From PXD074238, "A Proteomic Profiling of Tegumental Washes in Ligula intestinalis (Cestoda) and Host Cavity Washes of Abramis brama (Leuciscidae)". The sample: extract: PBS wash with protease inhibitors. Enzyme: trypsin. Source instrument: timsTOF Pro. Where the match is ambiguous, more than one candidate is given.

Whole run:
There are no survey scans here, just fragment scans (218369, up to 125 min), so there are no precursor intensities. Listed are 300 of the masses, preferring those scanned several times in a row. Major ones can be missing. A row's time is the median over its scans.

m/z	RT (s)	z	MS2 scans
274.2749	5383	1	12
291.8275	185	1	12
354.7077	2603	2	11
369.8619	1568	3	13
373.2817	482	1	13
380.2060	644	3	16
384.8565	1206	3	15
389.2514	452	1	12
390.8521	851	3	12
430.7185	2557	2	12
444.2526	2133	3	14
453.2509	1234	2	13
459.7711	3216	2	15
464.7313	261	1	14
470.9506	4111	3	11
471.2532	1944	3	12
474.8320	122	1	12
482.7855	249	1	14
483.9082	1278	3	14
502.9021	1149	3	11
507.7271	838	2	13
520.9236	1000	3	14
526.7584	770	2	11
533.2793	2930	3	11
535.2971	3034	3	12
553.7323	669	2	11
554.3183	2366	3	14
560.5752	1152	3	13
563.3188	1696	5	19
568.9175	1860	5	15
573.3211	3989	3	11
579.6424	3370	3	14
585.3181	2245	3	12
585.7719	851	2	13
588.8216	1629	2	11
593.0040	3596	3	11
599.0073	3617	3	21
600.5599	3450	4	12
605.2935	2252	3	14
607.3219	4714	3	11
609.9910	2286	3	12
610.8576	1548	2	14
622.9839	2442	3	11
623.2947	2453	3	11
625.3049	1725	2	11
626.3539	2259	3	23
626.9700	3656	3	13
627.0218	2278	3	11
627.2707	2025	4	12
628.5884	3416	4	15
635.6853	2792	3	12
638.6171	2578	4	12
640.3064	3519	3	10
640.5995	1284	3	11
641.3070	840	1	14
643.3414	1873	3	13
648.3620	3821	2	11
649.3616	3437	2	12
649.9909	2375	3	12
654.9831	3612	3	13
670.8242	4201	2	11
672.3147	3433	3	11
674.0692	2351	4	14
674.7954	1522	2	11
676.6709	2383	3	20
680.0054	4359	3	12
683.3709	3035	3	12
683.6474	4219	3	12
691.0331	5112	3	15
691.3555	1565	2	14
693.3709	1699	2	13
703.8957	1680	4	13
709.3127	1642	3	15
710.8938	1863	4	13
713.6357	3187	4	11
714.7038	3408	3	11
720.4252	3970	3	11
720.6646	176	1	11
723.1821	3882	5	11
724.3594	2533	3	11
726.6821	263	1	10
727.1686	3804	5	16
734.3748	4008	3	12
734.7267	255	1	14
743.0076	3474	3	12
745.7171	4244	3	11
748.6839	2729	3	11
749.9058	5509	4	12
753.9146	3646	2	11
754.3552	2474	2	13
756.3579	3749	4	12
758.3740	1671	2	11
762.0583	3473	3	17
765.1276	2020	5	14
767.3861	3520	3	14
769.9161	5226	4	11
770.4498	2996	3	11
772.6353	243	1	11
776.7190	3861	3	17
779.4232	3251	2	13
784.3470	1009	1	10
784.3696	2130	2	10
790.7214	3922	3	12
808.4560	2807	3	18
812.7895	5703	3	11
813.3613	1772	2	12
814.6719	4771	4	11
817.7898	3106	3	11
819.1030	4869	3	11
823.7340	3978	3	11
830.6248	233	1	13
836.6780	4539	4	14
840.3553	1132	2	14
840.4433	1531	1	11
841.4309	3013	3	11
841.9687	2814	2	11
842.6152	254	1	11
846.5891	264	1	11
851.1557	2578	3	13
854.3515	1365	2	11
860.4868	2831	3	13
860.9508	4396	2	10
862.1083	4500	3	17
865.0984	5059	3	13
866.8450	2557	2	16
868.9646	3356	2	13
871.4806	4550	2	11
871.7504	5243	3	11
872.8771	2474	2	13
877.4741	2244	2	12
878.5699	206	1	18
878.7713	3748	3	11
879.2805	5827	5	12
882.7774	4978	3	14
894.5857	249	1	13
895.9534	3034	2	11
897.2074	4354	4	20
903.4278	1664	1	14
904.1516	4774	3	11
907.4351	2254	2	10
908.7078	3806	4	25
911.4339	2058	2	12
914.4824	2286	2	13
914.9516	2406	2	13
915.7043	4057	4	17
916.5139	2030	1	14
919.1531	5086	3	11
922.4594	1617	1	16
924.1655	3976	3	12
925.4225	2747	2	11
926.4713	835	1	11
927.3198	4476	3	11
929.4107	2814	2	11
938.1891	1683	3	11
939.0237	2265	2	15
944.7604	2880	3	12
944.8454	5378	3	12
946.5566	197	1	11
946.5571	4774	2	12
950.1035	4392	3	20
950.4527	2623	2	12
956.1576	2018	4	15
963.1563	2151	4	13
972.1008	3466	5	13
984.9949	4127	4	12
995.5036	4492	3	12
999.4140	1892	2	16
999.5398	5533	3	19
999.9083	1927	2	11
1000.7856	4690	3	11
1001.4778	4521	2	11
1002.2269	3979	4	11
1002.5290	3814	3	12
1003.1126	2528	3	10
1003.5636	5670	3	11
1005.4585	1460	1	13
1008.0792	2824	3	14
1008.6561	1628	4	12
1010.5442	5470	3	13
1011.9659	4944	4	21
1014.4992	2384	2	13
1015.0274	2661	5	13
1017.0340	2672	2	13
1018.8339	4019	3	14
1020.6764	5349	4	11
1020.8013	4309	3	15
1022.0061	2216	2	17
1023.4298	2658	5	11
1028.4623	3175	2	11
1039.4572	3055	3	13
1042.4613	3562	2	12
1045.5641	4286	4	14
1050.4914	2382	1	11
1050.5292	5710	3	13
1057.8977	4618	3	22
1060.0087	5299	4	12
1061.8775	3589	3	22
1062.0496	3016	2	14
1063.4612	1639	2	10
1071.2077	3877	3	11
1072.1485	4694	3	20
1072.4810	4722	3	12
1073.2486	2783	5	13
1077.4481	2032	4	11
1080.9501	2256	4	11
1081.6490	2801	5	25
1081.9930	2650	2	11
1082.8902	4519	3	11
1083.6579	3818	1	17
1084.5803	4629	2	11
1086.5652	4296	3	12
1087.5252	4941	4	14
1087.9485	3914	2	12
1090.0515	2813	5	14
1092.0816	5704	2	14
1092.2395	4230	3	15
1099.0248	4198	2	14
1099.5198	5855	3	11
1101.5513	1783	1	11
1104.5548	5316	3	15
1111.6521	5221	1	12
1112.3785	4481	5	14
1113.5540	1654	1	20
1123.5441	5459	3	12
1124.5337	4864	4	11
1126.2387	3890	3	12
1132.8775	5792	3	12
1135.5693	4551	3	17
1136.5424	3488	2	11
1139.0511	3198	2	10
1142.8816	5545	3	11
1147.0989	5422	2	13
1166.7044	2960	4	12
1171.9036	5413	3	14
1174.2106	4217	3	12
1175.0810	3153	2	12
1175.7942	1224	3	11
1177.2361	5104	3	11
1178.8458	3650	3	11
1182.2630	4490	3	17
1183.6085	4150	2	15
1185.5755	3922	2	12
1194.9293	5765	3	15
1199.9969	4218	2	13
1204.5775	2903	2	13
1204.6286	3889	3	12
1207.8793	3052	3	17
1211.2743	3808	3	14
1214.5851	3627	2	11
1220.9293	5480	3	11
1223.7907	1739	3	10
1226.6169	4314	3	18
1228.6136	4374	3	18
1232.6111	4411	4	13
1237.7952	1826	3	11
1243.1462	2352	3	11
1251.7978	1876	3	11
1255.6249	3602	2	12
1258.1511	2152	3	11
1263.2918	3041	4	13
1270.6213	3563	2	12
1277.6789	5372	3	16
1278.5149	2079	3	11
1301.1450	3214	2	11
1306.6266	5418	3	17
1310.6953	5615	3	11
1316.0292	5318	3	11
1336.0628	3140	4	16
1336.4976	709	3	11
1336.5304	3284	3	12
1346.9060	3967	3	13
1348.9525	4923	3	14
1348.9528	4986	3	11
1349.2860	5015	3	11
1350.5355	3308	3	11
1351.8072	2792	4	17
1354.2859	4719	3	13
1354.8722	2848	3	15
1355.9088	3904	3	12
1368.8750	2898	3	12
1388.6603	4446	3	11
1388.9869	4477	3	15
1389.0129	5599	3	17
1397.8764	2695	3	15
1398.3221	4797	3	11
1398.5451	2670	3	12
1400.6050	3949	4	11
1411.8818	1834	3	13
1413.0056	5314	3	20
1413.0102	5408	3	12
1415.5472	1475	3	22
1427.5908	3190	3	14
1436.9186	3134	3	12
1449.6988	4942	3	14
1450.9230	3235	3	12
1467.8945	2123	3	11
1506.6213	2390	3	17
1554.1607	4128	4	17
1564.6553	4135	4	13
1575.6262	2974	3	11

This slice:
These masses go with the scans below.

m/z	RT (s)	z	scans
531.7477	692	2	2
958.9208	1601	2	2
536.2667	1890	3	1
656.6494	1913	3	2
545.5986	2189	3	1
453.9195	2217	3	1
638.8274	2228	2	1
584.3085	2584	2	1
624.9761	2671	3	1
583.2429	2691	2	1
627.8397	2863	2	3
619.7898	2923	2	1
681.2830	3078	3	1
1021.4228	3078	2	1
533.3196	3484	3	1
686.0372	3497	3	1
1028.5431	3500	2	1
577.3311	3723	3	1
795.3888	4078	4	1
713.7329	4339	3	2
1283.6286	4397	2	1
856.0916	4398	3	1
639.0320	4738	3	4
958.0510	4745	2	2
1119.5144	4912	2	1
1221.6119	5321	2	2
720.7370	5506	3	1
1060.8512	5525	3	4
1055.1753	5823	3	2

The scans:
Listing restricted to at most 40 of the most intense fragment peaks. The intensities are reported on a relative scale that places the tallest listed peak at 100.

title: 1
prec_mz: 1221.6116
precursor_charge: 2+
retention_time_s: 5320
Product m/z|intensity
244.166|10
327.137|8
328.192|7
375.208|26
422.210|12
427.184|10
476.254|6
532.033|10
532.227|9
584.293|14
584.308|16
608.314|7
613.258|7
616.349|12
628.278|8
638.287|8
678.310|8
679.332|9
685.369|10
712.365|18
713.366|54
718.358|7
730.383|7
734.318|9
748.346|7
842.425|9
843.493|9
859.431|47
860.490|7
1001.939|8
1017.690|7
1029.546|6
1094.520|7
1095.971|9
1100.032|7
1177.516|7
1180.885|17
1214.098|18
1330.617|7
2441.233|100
Peak assignments:
- y2 +PK, 244.166
- y3 +M, 375.208
- y5 +QI, 616.349
- y6 +N, 730.383
- y8 +WL, 1029.546
- b5, 584.308
- b6 +Q, 712.365
- b7 +F, 859.431
- y6-NH3, 713.366
- a3, 328.192
Assignment: NQLLDQFPNIDDWLNQIMPK
P(correct): 90%

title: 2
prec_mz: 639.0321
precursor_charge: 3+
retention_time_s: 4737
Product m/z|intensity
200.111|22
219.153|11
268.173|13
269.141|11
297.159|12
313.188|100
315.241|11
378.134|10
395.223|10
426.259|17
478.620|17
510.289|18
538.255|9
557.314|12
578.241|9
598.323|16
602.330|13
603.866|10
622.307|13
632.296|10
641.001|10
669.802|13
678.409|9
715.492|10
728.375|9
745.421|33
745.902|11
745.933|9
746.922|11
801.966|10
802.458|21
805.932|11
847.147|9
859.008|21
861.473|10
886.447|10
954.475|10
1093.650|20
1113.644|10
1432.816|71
Peak assignments:
- y7++, 426.259
- y9 +LE, 1093.650
- y10++ +I, 603.866
- y12 +PE, 1432.816
- y13++ +G, 745.421
- y14++ +I, 801.966
- b3 +AQL, 313.188
Assignment: AQLIGPEILEHLLLAER
P(correct): 90%

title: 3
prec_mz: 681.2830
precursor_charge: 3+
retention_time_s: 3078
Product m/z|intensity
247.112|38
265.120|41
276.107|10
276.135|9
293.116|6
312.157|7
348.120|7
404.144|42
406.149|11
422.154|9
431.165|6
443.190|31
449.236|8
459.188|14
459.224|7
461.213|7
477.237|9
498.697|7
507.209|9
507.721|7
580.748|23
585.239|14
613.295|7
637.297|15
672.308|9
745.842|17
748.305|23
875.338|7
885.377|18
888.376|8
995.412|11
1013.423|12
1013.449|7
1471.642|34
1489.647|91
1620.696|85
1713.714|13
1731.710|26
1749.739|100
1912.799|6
Peak assignments:
- y4, 585.239
- y5 +Y, 748.305
- y6 +H, 885.377
- y6++, 443.190
- y7 +Q, 1013.423
- y7++, 507.209
- y8++ +F, 580.748
- y9++ +L, 637.297
- y11 +ES, 1489.647
- y12 +M, 1620.696
- y13 +E, 1749.739
- y14 +Y, 1912.799
- b2 +EY, 293.116
- b3 +E, 422.154
- y7-H2O, 995.412
- y7-NH3++, 498.697
- y10-NH3++, 672.308
- y11-H2O, 1471.642
- y13-H2O, 1731.710
- b3-H2O, 404.144
- a2, 265.120
- internal FQ, 276.135
- internal MES, 348.120
- internal ESLF, 477.237
Assignment: EYEMESLFQHYC(+57.02)YSR
P(correct): 99%

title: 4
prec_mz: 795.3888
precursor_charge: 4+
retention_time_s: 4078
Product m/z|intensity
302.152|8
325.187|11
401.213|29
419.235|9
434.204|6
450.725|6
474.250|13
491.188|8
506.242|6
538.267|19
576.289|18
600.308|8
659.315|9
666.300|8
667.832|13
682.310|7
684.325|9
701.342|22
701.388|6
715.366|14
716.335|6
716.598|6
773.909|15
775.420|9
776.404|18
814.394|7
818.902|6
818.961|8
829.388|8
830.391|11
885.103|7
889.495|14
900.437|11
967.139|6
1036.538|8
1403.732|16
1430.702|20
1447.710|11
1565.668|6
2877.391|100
Peak assignments:
- y3 +PER, 401.213
- y5 +FH(+15.99), 701.342
- y6 +Q, 829.388
- y7 +A, 900.437
- y7++, 450.725
- y10++ +WNM, 666.300
Assignment: MAIAQVTLVGHDWGGVLVWNMAQFH(+15.99)PER
P(correct): 30%

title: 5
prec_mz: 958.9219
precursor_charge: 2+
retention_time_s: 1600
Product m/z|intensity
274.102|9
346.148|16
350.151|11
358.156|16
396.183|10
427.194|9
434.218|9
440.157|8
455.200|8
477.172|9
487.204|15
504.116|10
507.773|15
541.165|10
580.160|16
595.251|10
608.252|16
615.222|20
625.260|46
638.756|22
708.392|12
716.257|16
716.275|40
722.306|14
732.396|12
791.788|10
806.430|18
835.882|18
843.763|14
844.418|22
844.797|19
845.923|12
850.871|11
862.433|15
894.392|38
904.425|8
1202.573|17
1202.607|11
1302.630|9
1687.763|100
Peak assignments:
- y4, 434.218
- y6 +QC(+57.02), 722.306
- y8 +TA, 894.392
- y12, 1302.630
- y15 +PQC(+57.02), 1687.763
- b5, 615.222
- b6 +T, 716.275
- y15-NH3++, 835.882
Assignment: DNPQC(+57.02)TPPITAQC(+57.02)TDAK
P(correct): 90%

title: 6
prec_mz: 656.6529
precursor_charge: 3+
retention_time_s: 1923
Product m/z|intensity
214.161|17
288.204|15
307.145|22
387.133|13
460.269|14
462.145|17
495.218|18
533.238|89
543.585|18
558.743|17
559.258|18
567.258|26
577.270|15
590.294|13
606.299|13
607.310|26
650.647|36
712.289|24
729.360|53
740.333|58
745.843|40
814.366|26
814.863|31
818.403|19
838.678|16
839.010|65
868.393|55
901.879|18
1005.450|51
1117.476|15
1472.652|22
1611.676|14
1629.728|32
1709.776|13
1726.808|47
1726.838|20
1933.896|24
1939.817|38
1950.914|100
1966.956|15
Peak assignments:
- y2 +LR, 288.204
- y4 +C(+57.02)E, 577.270
- y5 +Y, 740.333
- y6 +Q, 868.393
- y7 +H, 1005.450
- y8++ +Q, 567.258
- y11++ +ELD, 745.843
- y12++ +H, 814.366
- y13 +V, 1726.808
- b5, 607.310
- y4-H2O, 559.258
- y8-NH3++, 558.743
- y11-H2O, 1472.652
- y13-NH3, 1709.776
- b4-H2O, 460.269
- b5-NH3, 590.294
- b7-NH3, 818.403
- b10-NH3++, 606.299
- parent-H2O+++, 650.647
- internal HELD, 495.218
- y12++ 13C, 814.863
Assignment: QLVHELDQHQYC(+57.02)ELR
P(correct): 99%

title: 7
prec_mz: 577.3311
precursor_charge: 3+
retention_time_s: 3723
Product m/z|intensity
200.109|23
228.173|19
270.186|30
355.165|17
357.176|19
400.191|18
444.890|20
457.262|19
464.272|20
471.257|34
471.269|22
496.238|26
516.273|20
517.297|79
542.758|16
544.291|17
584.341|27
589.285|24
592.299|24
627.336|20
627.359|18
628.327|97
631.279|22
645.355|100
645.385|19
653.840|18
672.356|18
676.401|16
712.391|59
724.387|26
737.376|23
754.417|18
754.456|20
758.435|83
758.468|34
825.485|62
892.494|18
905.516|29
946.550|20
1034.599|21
Peak assignments:
- y4, 517.297
- y5 +Q, 645.355
- y6 +I, 758.435
- y7 +F, 905.516
- b2 +VK, 228.173
- b4 +NE, 471.257
- b5 +I, 584.341
- b7 +IG, 754.456
- b8 +A, 825.485
- y5-H2O, 627.336
- y5-NH3, 628.327
- internal NEI, 357.176
Assignment: VKNEIIGAFIQELQK
P(correct): 99%

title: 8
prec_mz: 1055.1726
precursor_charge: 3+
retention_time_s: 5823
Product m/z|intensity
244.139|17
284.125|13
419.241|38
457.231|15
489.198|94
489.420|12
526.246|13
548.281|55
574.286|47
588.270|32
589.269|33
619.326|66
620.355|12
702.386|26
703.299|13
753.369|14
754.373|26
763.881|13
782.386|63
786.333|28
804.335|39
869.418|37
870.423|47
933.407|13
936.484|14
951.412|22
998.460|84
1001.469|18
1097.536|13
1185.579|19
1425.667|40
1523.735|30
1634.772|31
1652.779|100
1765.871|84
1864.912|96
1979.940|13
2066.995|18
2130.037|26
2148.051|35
Peak assignments:
- y3 +MLR, 419.241
- y4 +E, 548.281
- y5 +A, 619.326
- y6 +Y, 782.386
- y7 +S, 869.418
- y8 +E, 998.460
- y9 +V, 1097.536
- y15++, 870.423
- b4, 489.198
- b5 +V, 588.270
- b6 +D, 703.299
- b7 +T, 804.335
- b8 +F, 951.412
- b13, 1523.735
- b14 +E, 1652.779
- b15 +I, 1765.871
- b16 +V, 1864.912
- b17 +D, 1979.940
- b18 +S, 2066.995
- b7-H2O, 786.333
- b8-H2O, 933.407
- b13-H2O++, 753.369
- b14-H2O, 1634.772
- b19-H2O, 2148.051
- internal EIVD, 457.231
- internal PFTVE, 574.286
Assignment: Q(-17.03)TFEVDTFKPFTVEIVDSVESYAEMLR
P(correct): 60%

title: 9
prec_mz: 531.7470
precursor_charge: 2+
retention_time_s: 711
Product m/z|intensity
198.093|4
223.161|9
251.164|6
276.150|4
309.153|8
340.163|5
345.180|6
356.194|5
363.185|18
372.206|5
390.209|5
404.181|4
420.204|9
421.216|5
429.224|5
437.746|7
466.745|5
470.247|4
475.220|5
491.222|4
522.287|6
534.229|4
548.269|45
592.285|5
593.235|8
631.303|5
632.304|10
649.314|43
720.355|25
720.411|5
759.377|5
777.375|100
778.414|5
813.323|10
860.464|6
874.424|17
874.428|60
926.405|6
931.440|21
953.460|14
Peak assignments:
- y2 +EK, 276.150
- y3 +S, 363.185
- y4 +G, 420.204
- y6 +AG, 548.269
- y7 +T, 649.314
- y8 +A, 720.355
- y9 +G, 777.375
- y10 +P, 874.428
- y11 +G, 931.440
- y3-H2O, 345.180
- y7-H2O, 631.303
- y9-H2O, 759.377
Assignment: MGPGATAGGSEK
P(correct): 99%

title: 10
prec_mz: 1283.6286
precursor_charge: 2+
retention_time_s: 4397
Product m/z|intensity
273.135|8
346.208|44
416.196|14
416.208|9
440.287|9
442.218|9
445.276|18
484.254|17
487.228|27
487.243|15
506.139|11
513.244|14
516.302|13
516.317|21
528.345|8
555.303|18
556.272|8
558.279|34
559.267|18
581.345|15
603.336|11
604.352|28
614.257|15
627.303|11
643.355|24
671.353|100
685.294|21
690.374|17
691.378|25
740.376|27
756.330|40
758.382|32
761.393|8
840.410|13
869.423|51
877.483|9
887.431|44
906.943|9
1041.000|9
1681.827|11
Peak assignments:
- y3 +QAK, 346.208
- y4 +V, 445.276
- y5 +A, 516.317
- y6 +S, 603.336
- y7 +S, 690.374
- y15++, 840.410
- b4, 416.196
- b5 +A, 487.228
- b6 +A, 558.279
- b7 +L, 671.353
- b8 +S, 758.382
- b9 +E, 887.431
- b8-H2O, 740.376
- b9-H2O, 869.423
- a7, 643.355
Assignment: AAC(+57.02)LAALSEPETLTDFWSSAVQAK
P(correct): 90%

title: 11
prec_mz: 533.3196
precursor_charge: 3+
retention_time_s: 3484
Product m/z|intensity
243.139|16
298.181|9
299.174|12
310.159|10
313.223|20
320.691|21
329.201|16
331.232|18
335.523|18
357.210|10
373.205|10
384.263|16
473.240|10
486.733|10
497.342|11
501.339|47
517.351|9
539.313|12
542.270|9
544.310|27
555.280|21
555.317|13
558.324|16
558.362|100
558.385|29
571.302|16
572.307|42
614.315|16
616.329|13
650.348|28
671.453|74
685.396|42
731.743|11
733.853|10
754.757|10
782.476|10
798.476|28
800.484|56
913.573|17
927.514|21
Peak assignments:
- y3 +LAK, 331.232
- y5 +GL, 501.339
- y6 +G, 558.362
- y7 +L, 671.453
- y8 +E, 800.484
- y9 +L, 913.573
- b3 +VKE, 357.210
- b4++ +Q, 243.139
- b5 +S, 572.307
- b6 +I, 685.396
- b7 +L, 798.476
- b8 +E, 927.514
- y3-H2O, 313.223
- y8-H2O, 782.476
- b5-NH3, 555.280
- a5, 544.310
Assignment: VKEQSILELGGLLAK
P(correct): 99%

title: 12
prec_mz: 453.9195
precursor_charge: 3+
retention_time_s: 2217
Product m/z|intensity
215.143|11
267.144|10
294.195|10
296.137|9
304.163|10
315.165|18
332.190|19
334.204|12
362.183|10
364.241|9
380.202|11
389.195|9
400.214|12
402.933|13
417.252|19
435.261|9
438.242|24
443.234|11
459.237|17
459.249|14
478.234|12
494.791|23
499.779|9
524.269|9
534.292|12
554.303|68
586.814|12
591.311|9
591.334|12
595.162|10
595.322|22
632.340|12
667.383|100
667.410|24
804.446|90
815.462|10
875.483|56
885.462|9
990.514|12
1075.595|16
Peak assignments:
- y2 +ER, 304.163
- y3 +L, 417.252
- y4 +H, 554.303
- y5 +L, 667.383
- y5++, 334.204
- y6 +H, 804.446
- y7 +A, 875.483
- y7++, 438.242
- y8++ +L, 494.791
- y9 +S, 1075.595
- y10++ +N, 595.322
- y3-NH3, 400.214
- y10-NH3++, 586.814
- b3-H2O, 267.144
- internal LNS, 315.165
- internal AHLH, 459.249
Assignment: GLNSLAHLHLER
P(correct): 99%

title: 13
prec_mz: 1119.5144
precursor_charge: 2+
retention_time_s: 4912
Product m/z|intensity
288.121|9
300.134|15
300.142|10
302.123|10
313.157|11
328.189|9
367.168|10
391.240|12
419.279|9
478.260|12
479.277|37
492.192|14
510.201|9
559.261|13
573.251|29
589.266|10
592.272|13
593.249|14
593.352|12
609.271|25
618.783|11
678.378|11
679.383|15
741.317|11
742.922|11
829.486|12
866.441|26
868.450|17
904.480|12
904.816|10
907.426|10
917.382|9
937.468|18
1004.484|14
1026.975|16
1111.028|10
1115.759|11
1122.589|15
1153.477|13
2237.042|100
Peak assignments:
- y3 +LMK, 391.240
- y6 +SLS, 678.378
- y8 +GM, 866.441
- y9 +A, 937.468
- y19++, 1004.484
- b6, 609.271
- b3-H2O, 300.134
- parent-NH3++, 1111.028
Assignment: VMSGSFMTSLEMAGMSLSLMK
P(correct): 90%

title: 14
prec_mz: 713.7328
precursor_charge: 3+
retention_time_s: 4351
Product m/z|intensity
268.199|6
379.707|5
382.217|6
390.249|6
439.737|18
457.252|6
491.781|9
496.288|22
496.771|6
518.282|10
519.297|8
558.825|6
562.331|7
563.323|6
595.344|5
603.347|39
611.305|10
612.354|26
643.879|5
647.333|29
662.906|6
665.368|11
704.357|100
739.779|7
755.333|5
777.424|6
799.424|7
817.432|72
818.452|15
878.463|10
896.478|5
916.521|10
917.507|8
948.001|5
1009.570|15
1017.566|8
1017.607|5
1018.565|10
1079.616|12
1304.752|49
Peak assignments: nothing assigned
Assignment: unassigned

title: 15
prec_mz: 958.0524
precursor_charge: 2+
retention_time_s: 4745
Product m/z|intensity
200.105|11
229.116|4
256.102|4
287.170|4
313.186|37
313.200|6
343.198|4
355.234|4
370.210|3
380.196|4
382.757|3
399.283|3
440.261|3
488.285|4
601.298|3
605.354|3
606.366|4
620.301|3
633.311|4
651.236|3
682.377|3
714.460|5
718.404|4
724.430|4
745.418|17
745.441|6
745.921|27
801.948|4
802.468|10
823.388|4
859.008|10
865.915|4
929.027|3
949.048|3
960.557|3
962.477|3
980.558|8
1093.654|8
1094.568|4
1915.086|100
Same neutral mass as scan 2, in a different charge state and at about the same time. Shared peaks include scan 2's b3, y9 and y13++.
Peak assignments:
- y4, 488.285
- y6 +LL, 714.460
- y8 +EH, 980.558
- y9 +L, 1093.654
- y13++, 745.418
- b2 +AQ, 200.105
- b3 +L, 313.186
- parent-H2O++, 949.048
- internal QLI, 355.234
- internal LEH, 380.196
- y13++ 13C, 745.921
Assignment: AQLIGPEILEHLLLAER
P(correct): 90%

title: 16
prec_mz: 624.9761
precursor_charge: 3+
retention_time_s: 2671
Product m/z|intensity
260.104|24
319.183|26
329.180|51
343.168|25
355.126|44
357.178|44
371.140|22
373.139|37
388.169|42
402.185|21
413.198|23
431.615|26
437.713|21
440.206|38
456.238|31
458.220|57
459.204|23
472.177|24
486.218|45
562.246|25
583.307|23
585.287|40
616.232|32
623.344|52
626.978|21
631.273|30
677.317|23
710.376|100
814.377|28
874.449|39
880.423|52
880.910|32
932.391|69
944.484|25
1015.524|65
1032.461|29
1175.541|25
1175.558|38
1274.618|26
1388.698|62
Peak assignments:
- y5, 623.344
- y6 +S, 710.376
- y8 +AY, 944.484
- y9 +A, 1015.524
- y10 +C(+57.02), 1175.558
- y11 +V, 1274.618
- y16++, 880.423
- b5, 486.218
- internal GDAI, 357.178
Assignment: IEGDAIVC(+57.02)AAYSHELPK
P(correct): 99%

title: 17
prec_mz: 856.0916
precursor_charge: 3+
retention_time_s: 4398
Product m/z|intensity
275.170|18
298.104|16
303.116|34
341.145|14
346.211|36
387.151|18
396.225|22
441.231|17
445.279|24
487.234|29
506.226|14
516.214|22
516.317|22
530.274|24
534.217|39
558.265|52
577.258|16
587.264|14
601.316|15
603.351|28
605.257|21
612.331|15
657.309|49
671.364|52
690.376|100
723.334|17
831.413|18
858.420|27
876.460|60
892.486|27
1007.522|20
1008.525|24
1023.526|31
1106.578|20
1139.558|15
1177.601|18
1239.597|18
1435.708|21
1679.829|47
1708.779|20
The same neutral mass as scan 10, at another charge and at about the same time. The peaks in common include scan 10's b5, b6, b7, y3, y4, y5, y6 and y7.
Peak assignments:
- y3 +QAK, 346.211
- y4 +V, 445.279
- y5 +A, 516.317
- y6 +S, 603.351
- y7 +S, 690.376
- y8 +W, 876.460
- y9 +F, 1023.526
- y11 +TD, 1239.597
- y15, 1679.829
- b3 +AAC(+57.02), 303.116
- b5 +LA, 487.234
- b6 +A, 558.265
- b7 +L, 671.364
- y13-H2O, 1435.708
- y15-H2O++, 831.413
- a6, 530.274
- internal PETLTD, 657.309
Assignment: AAC(+57.02)LAALSEPETLTDFWSSAVQAK
P(correct): 99%

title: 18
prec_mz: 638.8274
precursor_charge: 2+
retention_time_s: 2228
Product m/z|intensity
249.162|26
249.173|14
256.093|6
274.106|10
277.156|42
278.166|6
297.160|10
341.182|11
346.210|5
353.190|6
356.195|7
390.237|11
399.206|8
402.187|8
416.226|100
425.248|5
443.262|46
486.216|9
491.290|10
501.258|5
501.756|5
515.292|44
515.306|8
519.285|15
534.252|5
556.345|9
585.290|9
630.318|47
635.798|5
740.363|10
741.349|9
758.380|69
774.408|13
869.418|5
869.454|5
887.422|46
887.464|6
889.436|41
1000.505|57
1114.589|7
Peak assignments:
- y4, 416.226
- y5 +V, 515.292
- y6 +D, 630.318
- y7 +Q, 758.380
- y8 +E, 887.422
- y9 +L, 1000.505
- b2 +YL, 277.156
- b3 +L, 390.237
- b4 +E, 519.285
- y4-NH3, 399.206
- y7-H2O, 740.363
- y7-NH3, 741.349
- y8-H2O, 869.418
- a2, 249.162
- a4, 491.290
- internal VPGS, 341.182
- internal LEQD, 486.216
Assignment: YLLEQDVPGSR
P(correct): 99%

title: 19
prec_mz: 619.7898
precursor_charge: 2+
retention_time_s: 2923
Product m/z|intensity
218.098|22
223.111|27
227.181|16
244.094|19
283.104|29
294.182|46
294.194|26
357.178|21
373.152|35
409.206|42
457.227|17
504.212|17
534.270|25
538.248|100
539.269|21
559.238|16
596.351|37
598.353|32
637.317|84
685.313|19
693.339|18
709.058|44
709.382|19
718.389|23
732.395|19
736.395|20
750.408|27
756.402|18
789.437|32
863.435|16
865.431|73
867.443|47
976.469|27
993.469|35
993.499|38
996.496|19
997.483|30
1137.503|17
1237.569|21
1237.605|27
Peak assignments: nothing assigned
Assignment: unidentified

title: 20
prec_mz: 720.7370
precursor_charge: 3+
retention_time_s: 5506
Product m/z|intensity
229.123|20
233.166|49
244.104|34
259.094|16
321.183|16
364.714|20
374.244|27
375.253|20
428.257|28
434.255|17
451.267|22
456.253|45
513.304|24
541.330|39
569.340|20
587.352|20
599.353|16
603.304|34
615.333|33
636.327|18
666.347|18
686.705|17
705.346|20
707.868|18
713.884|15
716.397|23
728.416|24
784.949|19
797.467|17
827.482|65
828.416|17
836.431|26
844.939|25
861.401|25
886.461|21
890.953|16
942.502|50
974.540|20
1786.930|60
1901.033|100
Peak assignments:
- y5, 615.333
- y6 +L, 728.416
- y6++, 364.714
- y7 +V, 827.482
- y11++, 666.347
- y15, 1786.930
- b3 +FIL, 374.244
- b6 +VEN, 716.397
- y12-H2O++, 713.884
- a2, 233.166
- internal VLHT, 451.267
Assignment: FILVENIFEEVVLHTVMK
P(correct): 85%

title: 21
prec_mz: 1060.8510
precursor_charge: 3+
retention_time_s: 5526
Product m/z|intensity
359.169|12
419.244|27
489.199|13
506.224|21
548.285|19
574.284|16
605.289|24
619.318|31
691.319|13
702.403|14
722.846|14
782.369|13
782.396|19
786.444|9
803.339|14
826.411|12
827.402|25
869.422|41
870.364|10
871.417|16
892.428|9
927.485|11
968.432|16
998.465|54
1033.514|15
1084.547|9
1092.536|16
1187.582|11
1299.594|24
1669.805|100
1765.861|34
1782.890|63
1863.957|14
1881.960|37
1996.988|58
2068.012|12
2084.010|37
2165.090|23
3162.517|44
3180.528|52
Peak assignments:
- y3 +MLR, 419.244
- y4 +E, 548.285
- y5 +A, 619.318
- y6 +Y, 782.396
- y7 +S, 869.422
- y8 +E, 998.465
- y11 +DSV, 1299.594
- b4, 506.224
- b5 +V, 605.289
- b8 +DTF, 968.432
- b14, 1669.805
- b15 +I, 1782.890
- b16 +V, 1881.960
- b17 +D, 1996.988
- b18 +S, 2084.010
- y12-NH3++, 691.319
- y18-NH3, 2068.012
- b3-H2O, 359.169
- b4-NH3, 489.199
- b14-H2O++, 826.411
- b15-NH3, 1765.861
- b16-H2O, 1863.957
- b18-H2O++, 1033.514
- b19-H2O, 2165.090
- parent, 3180.528
- internal PFTVE, 574.284
Assignment: QTFEVDTFKPFTVEIVDSVESYAEMLR
P(correct): 99%

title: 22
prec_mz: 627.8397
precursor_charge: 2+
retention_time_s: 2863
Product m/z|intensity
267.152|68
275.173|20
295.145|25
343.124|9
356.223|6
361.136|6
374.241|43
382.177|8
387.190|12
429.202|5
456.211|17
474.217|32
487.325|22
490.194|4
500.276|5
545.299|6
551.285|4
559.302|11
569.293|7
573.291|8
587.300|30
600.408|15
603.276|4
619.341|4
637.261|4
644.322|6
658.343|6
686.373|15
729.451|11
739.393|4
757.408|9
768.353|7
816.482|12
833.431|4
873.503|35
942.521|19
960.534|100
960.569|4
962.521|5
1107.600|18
Peak assignments:
- y3 +AGK, 275.173
- y4 +V, 374.241
- y5 +I, 487.325
- y6 +L, 600.408
- y7 +E, 729.451
- y8 +S, 816.482
- y9 +G, 873.503
- y10 +S, 960.534
- y11 +F, 1107.600
- b2 +FF, 295.145
- b3 +S, 382.177
- b7, 768.353
- y7-H2O++, 356.223
- y10-H2O, 942.521
- y11-H2O++, 545.299
- b6-H2O, 637.261
- a2, 267.152
- internal SGSE, 361.136
- internal GSEL, 387.190
Assignment: FFSGSELIVAGK
P(correct): 99%

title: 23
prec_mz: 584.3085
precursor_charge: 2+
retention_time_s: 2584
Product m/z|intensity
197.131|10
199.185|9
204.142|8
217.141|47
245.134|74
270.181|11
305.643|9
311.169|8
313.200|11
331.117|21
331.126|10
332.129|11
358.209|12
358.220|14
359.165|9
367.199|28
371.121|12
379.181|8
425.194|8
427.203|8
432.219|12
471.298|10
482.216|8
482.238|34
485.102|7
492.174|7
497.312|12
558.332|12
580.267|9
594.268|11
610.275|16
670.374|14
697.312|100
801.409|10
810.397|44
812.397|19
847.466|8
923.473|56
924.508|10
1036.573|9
Peak assignments:
- y3 +YGK, 367.199
- y4 +D, 482.216
- y5 +Q, 610.275
- y5++, 305.643
- y6 +S, 697.312
- y7 +L, 810.397
- y8 +L, 923.473
- y9 +L, 1036.573
- b2 +ML, 245.134
- b3 +L, 358.220
- b4 +L, 471.298
- b5 +S, 558.332
- b7 +QD, 801.409
- a2, 217.141
- internal SQD, 331.126
Assignment: MLLLSQDYGK
P(correct): 99%

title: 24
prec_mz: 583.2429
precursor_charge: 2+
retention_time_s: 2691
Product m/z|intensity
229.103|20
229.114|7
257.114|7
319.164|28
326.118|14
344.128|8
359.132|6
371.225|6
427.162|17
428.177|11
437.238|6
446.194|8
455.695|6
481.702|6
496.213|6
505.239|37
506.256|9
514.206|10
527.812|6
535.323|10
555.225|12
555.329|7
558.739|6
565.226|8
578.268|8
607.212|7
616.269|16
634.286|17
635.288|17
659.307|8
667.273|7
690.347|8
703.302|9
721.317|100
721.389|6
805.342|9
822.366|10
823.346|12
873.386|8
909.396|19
Peak assignments:
- y3 +DGK, 319.164
- y4 +W, 505.239
- y5 +E, 634.286
- y6 +S, 721.317
- y7 +T, 822.366
- y8 +S, 909.396
- b3 +C(+39.99)LS, 344.128
- y5-H2O, 616.269
- y6-H2O, 703.302
- y7-NH3, 805.342
- y8-H2O++, 446.194
- b3-H2O, 326.118
- b4-H2O, 427.162
- a2, 229.103
Assignment: C(+39.99)LSTSEWDGK
P(correct): 75%

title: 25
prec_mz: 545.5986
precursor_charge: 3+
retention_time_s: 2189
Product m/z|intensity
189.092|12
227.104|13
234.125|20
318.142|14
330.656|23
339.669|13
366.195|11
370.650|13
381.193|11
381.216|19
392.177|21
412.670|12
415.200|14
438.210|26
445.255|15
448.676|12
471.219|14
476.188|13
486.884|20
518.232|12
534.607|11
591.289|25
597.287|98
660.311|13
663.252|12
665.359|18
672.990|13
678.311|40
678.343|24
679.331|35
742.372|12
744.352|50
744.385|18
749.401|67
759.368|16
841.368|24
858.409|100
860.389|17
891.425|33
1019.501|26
Peak assignments:
- y3 +FSK, 381.216
- y5 +SE, 597.287
- y6 +F, 744.352
- y7 +N, 858.409
- b5, 591.289
- b6 +S, 678.311
- b6++, 339.669
- b8 +VN, 891.425
- y7-NH3, 841.368
- b6-H2O, 660.311
- b6-H2O++, 330.656
- b7-H2O, 759.368
- internal PE, 227.104
Assignment: (+27.99)-KHPEASVNFSEFSK
P(correct): 25%
Competing matches: K(+27.99)HPEASVNFSEFSK (10%)
Same sequence; the site is what is uncertain.

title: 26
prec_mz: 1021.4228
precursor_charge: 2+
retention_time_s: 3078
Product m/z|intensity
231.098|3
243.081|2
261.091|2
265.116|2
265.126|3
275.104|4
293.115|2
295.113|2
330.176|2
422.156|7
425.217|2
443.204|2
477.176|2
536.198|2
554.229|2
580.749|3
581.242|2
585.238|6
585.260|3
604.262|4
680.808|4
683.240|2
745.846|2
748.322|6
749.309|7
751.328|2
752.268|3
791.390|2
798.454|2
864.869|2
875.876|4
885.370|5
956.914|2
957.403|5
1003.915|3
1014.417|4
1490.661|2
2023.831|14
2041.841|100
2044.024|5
The same neutral mass as scan 3, at another charge and at about the same time. The peaks in common include scan 3's b2, b3, y4, y5, y6 and y8++.
Peak assignments:
- y3 +YSR, 425.217
- y4 +C(+57.02), 585.238
- y5 +Y, 748.322
- y6 +H, 885.370
- y8++ +FQ, 580.749
- y10++ +SL, 680.808
- y14++, 956.914
- b2 +EY, 293.115
- b3 +E, 422.156
- b2-H2O, 275.104
- a2, 265.116
- parent, 2041.841
Assignment: EYEMESLFQHYC(+57.02)YSR
P(correct): 99%

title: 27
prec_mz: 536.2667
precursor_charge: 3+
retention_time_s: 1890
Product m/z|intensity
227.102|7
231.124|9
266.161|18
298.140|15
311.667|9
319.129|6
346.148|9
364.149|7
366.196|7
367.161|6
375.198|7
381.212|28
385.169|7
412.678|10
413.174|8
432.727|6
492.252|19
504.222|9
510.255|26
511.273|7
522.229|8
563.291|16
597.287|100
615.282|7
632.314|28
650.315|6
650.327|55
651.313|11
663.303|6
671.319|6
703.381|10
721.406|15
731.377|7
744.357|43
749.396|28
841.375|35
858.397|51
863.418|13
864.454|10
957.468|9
Peak assignments:
- y3 +FSK, 381.212
- y4 +E, 510.255
- y5 +S, 597.287
- y6 +F, 744.357
- y7 +N, 858.397
- y8 +V, 957.468
- y12++, 671.319
- b2 +KH, 266.161
- b4 +PE, 492.252
- b5 +A, 563.291
- b6 +S, 650.327
- b7 +V, 749.396
- b7++, 375.198
- y7-NH3, 841.375
- b6-H2O, 632.314
- b7-H2O, 731.377
- b7-H2O++, 366.196
- internal PE, 227.102
- internal PEA, 298.140
- internal FSE, 364.149
- internal PEAS, 385.169
Assignment: KHPEASVNFSEFSK
P(correct): 99%

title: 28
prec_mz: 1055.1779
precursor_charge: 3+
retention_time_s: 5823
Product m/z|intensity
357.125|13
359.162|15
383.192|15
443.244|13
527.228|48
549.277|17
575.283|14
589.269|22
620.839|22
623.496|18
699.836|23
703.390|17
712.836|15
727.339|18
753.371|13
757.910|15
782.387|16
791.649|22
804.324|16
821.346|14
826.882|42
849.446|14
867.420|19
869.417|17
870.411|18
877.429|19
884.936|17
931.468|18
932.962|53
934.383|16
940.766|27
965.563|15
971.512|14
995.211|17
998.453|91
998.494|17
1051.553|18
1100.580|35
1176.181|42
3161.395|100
Peak assignments:
- y6, 782.387
- y7 +S, 869.417
- y8 +E, 998.453
- y9++ +V, 549.277
- y12++ +VDS, 699.836
- b12++, 712.836
- b14++ +VE, 826.882
- b16++ +IV, 932.962
- b8-NH3, 934.383
- b13-H2O++, 753.371
Assignment: Q(-17.03)TFEVDTFKPFTVEIVDSVESYAEMLR
P(correct): 30%

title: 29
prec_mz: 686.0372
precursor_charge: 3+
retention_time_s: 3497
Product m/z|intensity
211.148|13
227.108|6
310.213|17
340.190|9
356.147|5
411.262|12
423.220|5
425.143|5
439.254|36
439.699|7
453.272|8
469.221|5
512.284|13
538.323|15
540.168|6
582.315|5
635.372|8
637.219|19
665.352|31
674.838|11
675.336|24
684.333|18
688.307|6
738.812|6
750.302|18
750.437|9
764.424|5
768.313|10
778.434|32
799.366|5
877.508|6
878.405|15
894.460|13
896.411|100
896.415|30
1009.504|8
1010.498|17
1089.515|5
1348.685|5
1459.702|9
Peak assignments:
- y4, 512.284
- y6 +GD, 684.333
- y7 +D, 799.366
- y8 +P, 896.411
- y9 +L, 1009.504
- y12 +PEI, 1348.685
- y12++, 674.838
- y8-H2O, 878.405
- y8-H2O++, 439.699
- y13-H2O, 1459.702
- internal LVP, 310.213
- internal PEI, 340.190
- internal EPE, 356.147
- internal DGDH, 425.143
- internal PIVE, 439.254
- internal PEIL, 453.272
- internal PDGDHD, 637.219
- internal PIVEPE, 665.352
Assignment: GLVPIVEPEILPDGDHDLK
P(correct): 45%
Competing matches: GIVPIVEPEILPDGDHDLK (45%)
Leucine and isoleucine cannot be told apart here.

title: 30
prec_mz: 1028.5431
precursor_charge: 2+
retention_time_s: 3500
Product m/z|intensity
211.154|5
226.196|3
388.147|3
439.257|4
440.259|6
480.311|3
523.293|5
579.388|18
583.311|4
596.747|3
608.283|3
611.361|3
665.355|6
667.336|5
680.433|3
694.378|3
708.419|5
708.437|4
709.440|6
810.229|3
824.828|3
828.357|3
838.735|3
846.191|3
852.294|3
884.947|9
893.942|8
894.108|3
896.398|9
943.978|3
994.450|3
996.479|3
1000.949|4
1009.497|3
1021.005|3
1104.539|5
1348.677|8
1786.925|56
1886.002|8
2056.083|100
Peak assignments:
- y8, 896.398
- y9 +L, 1009.497
- y12 +PEI, 1348.677
- y16, 1786.925
- y17 +V, 1886.002
- b5, 480.311
- b6 +V, 579.388
- b7 +E, 708.437
- y16-H2O++, 884.947
- a7, 680.433
- internal PIVE, 439.257
- internal PIVEPE, 665.355
Assignment: GLVPIVEPEILPDGDHDLK
P(correct): 25%
Competing matches: GIVPIVEPEILPDGDHDLK (25%)
Leucine and isoleucine cannot be told apart here.

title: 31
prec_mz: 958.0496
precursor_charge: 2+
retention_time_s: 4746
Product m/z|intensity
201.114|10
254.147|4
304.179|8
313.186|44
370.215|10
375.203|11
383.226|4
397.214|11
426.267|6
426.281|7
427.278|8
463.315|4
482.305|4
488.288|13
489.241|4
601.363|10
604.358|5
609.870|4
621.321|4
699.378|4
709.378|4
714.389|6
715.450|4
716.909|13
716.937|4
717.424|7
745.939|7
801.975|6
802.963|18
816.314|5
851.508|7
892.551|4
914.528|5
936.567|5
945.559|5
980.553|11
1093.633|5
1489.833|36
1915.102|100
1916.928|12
Same precursor as scan 15 and at about the same time. Recurring here: scan 15's b3, y4, y8 and y9.
Peak assignments:
- y3 +AER, 375.203
- y4 +L, 488.288
- y5 +L, 601.363
- y7 +HL, 851.508
- y8 +E, 980.553
- y9 +L, 1093.633
- y12++ +PEI, 716.909
- y13 +G, 1489.833
- y14++ +I, 801.975
- b3 +AQL, 313.186
- b4 +I, 426.267
- b7 +GPE, 709.378
- parent, 1915.102
Assignment: AQLIGPEILEHLLLAER
P(correct): 99%

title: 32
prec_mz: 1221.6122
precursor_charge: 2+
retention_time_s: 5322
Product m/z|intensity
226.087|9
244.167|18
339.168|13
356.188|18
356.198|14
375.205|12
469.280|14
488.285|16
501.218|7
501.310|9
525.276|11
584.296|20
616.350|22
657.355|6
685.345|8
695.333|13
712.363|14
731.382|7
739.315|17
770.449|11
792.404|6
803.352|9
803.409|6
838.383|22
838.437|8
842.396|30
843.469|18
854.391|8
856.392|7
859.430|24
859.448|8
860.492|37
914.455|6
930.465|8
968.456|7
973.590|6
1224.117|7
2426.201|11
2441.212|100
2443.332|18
Same precursor as scan 1 and at about the same time. Recurring here: that scan's b5, b6, b7, y2, y3 and y5.
Peak assignments:
- y2 +PK, 244.167
- y3 +M, 375.205
- y4 +I, 488.285
- y5 +Q, 616.350
- y7 +LN, 843.469
- y13++, 792.404
- b3 +NQL, 356.188
- b4 +L, 469.280
- b5 +D, 584.296
- b6 +Q, 712.363
- b7 +F, 859.430
- b3-NH3, 339.168
- b6-NH3, 695.333
- b7-NH3, 842.396
Assignment: NQLLDQFPNIDDWLNQIMPK
P(correct): 99%

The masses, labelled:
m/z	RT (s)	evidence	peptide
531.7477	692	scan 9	MGPGATAGGSEK
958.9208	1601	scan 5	DNPQC(+57.02)TPPITAQC(+57.02)TDAK
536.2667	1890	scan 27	KHPEASVNFSEFSK
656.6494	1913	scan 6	QLVHELDQHQYC(+57.02)ELR
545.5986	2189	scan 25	(+27.99)-KHPEASVNFSEFSK (only a guess)
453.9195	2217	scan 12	GLNSLAHLHLER
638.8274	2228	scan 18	YLLEQDVPGSR
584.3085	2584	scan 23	MLLLSQDYGK
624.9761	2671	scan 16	IEGDAIVC(+57.02)AAYSHELPK
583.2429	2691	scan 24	C(+39.99)LSTSEWDGK (uncertain)
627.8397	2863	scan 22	FFSGSELIVAGK
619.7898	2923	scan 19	unknown
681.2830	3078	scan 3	EYEMESLFQHYC(+57.02)YSR
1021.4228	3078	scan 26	EYEMESLFQHYC(+57.02)YSR
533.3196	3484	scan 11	VKEQSILELGGLLAK
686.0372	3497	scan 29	GLVPIVEPEILPDGDHDLK (I or L uncertain)
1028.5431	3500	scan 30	GLVPIVEPEILPDGDHDLK (only a guess)
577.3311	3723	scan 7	VKNEIIGAFIQELQK
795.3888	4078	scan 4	MAIAQVTLVGHDWGGVLVWNMAQFH(+15.99)PER (only a guess)
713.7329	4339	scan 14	unknown
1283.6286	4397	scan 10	AAC(+57.02)LAALSEPETLTDFWSSAVQAK
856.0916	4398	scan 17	AAC(+57.02)LAALSEPETLTDFWSSAVQAK
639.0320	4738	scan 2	AQLIGPEILEHLLLAER
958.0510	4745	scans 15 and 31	AQLIGPEILEHLLLAER
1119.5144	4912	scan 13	VMSGSFMTSLEMAGMSLSLMK
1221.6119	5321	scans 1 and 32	NQLLDQFPNIDDWLNQIMPK
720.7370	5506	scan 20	FILVENIFEEVVLHTVMK
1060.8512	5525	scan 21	QTFEVDTFKPFTVEIVDSVESYAEMLR
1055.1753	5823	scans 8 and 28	Q(-17.03)TFEVDTFKPFTVEIVDSVESYAEMLR (uncertain)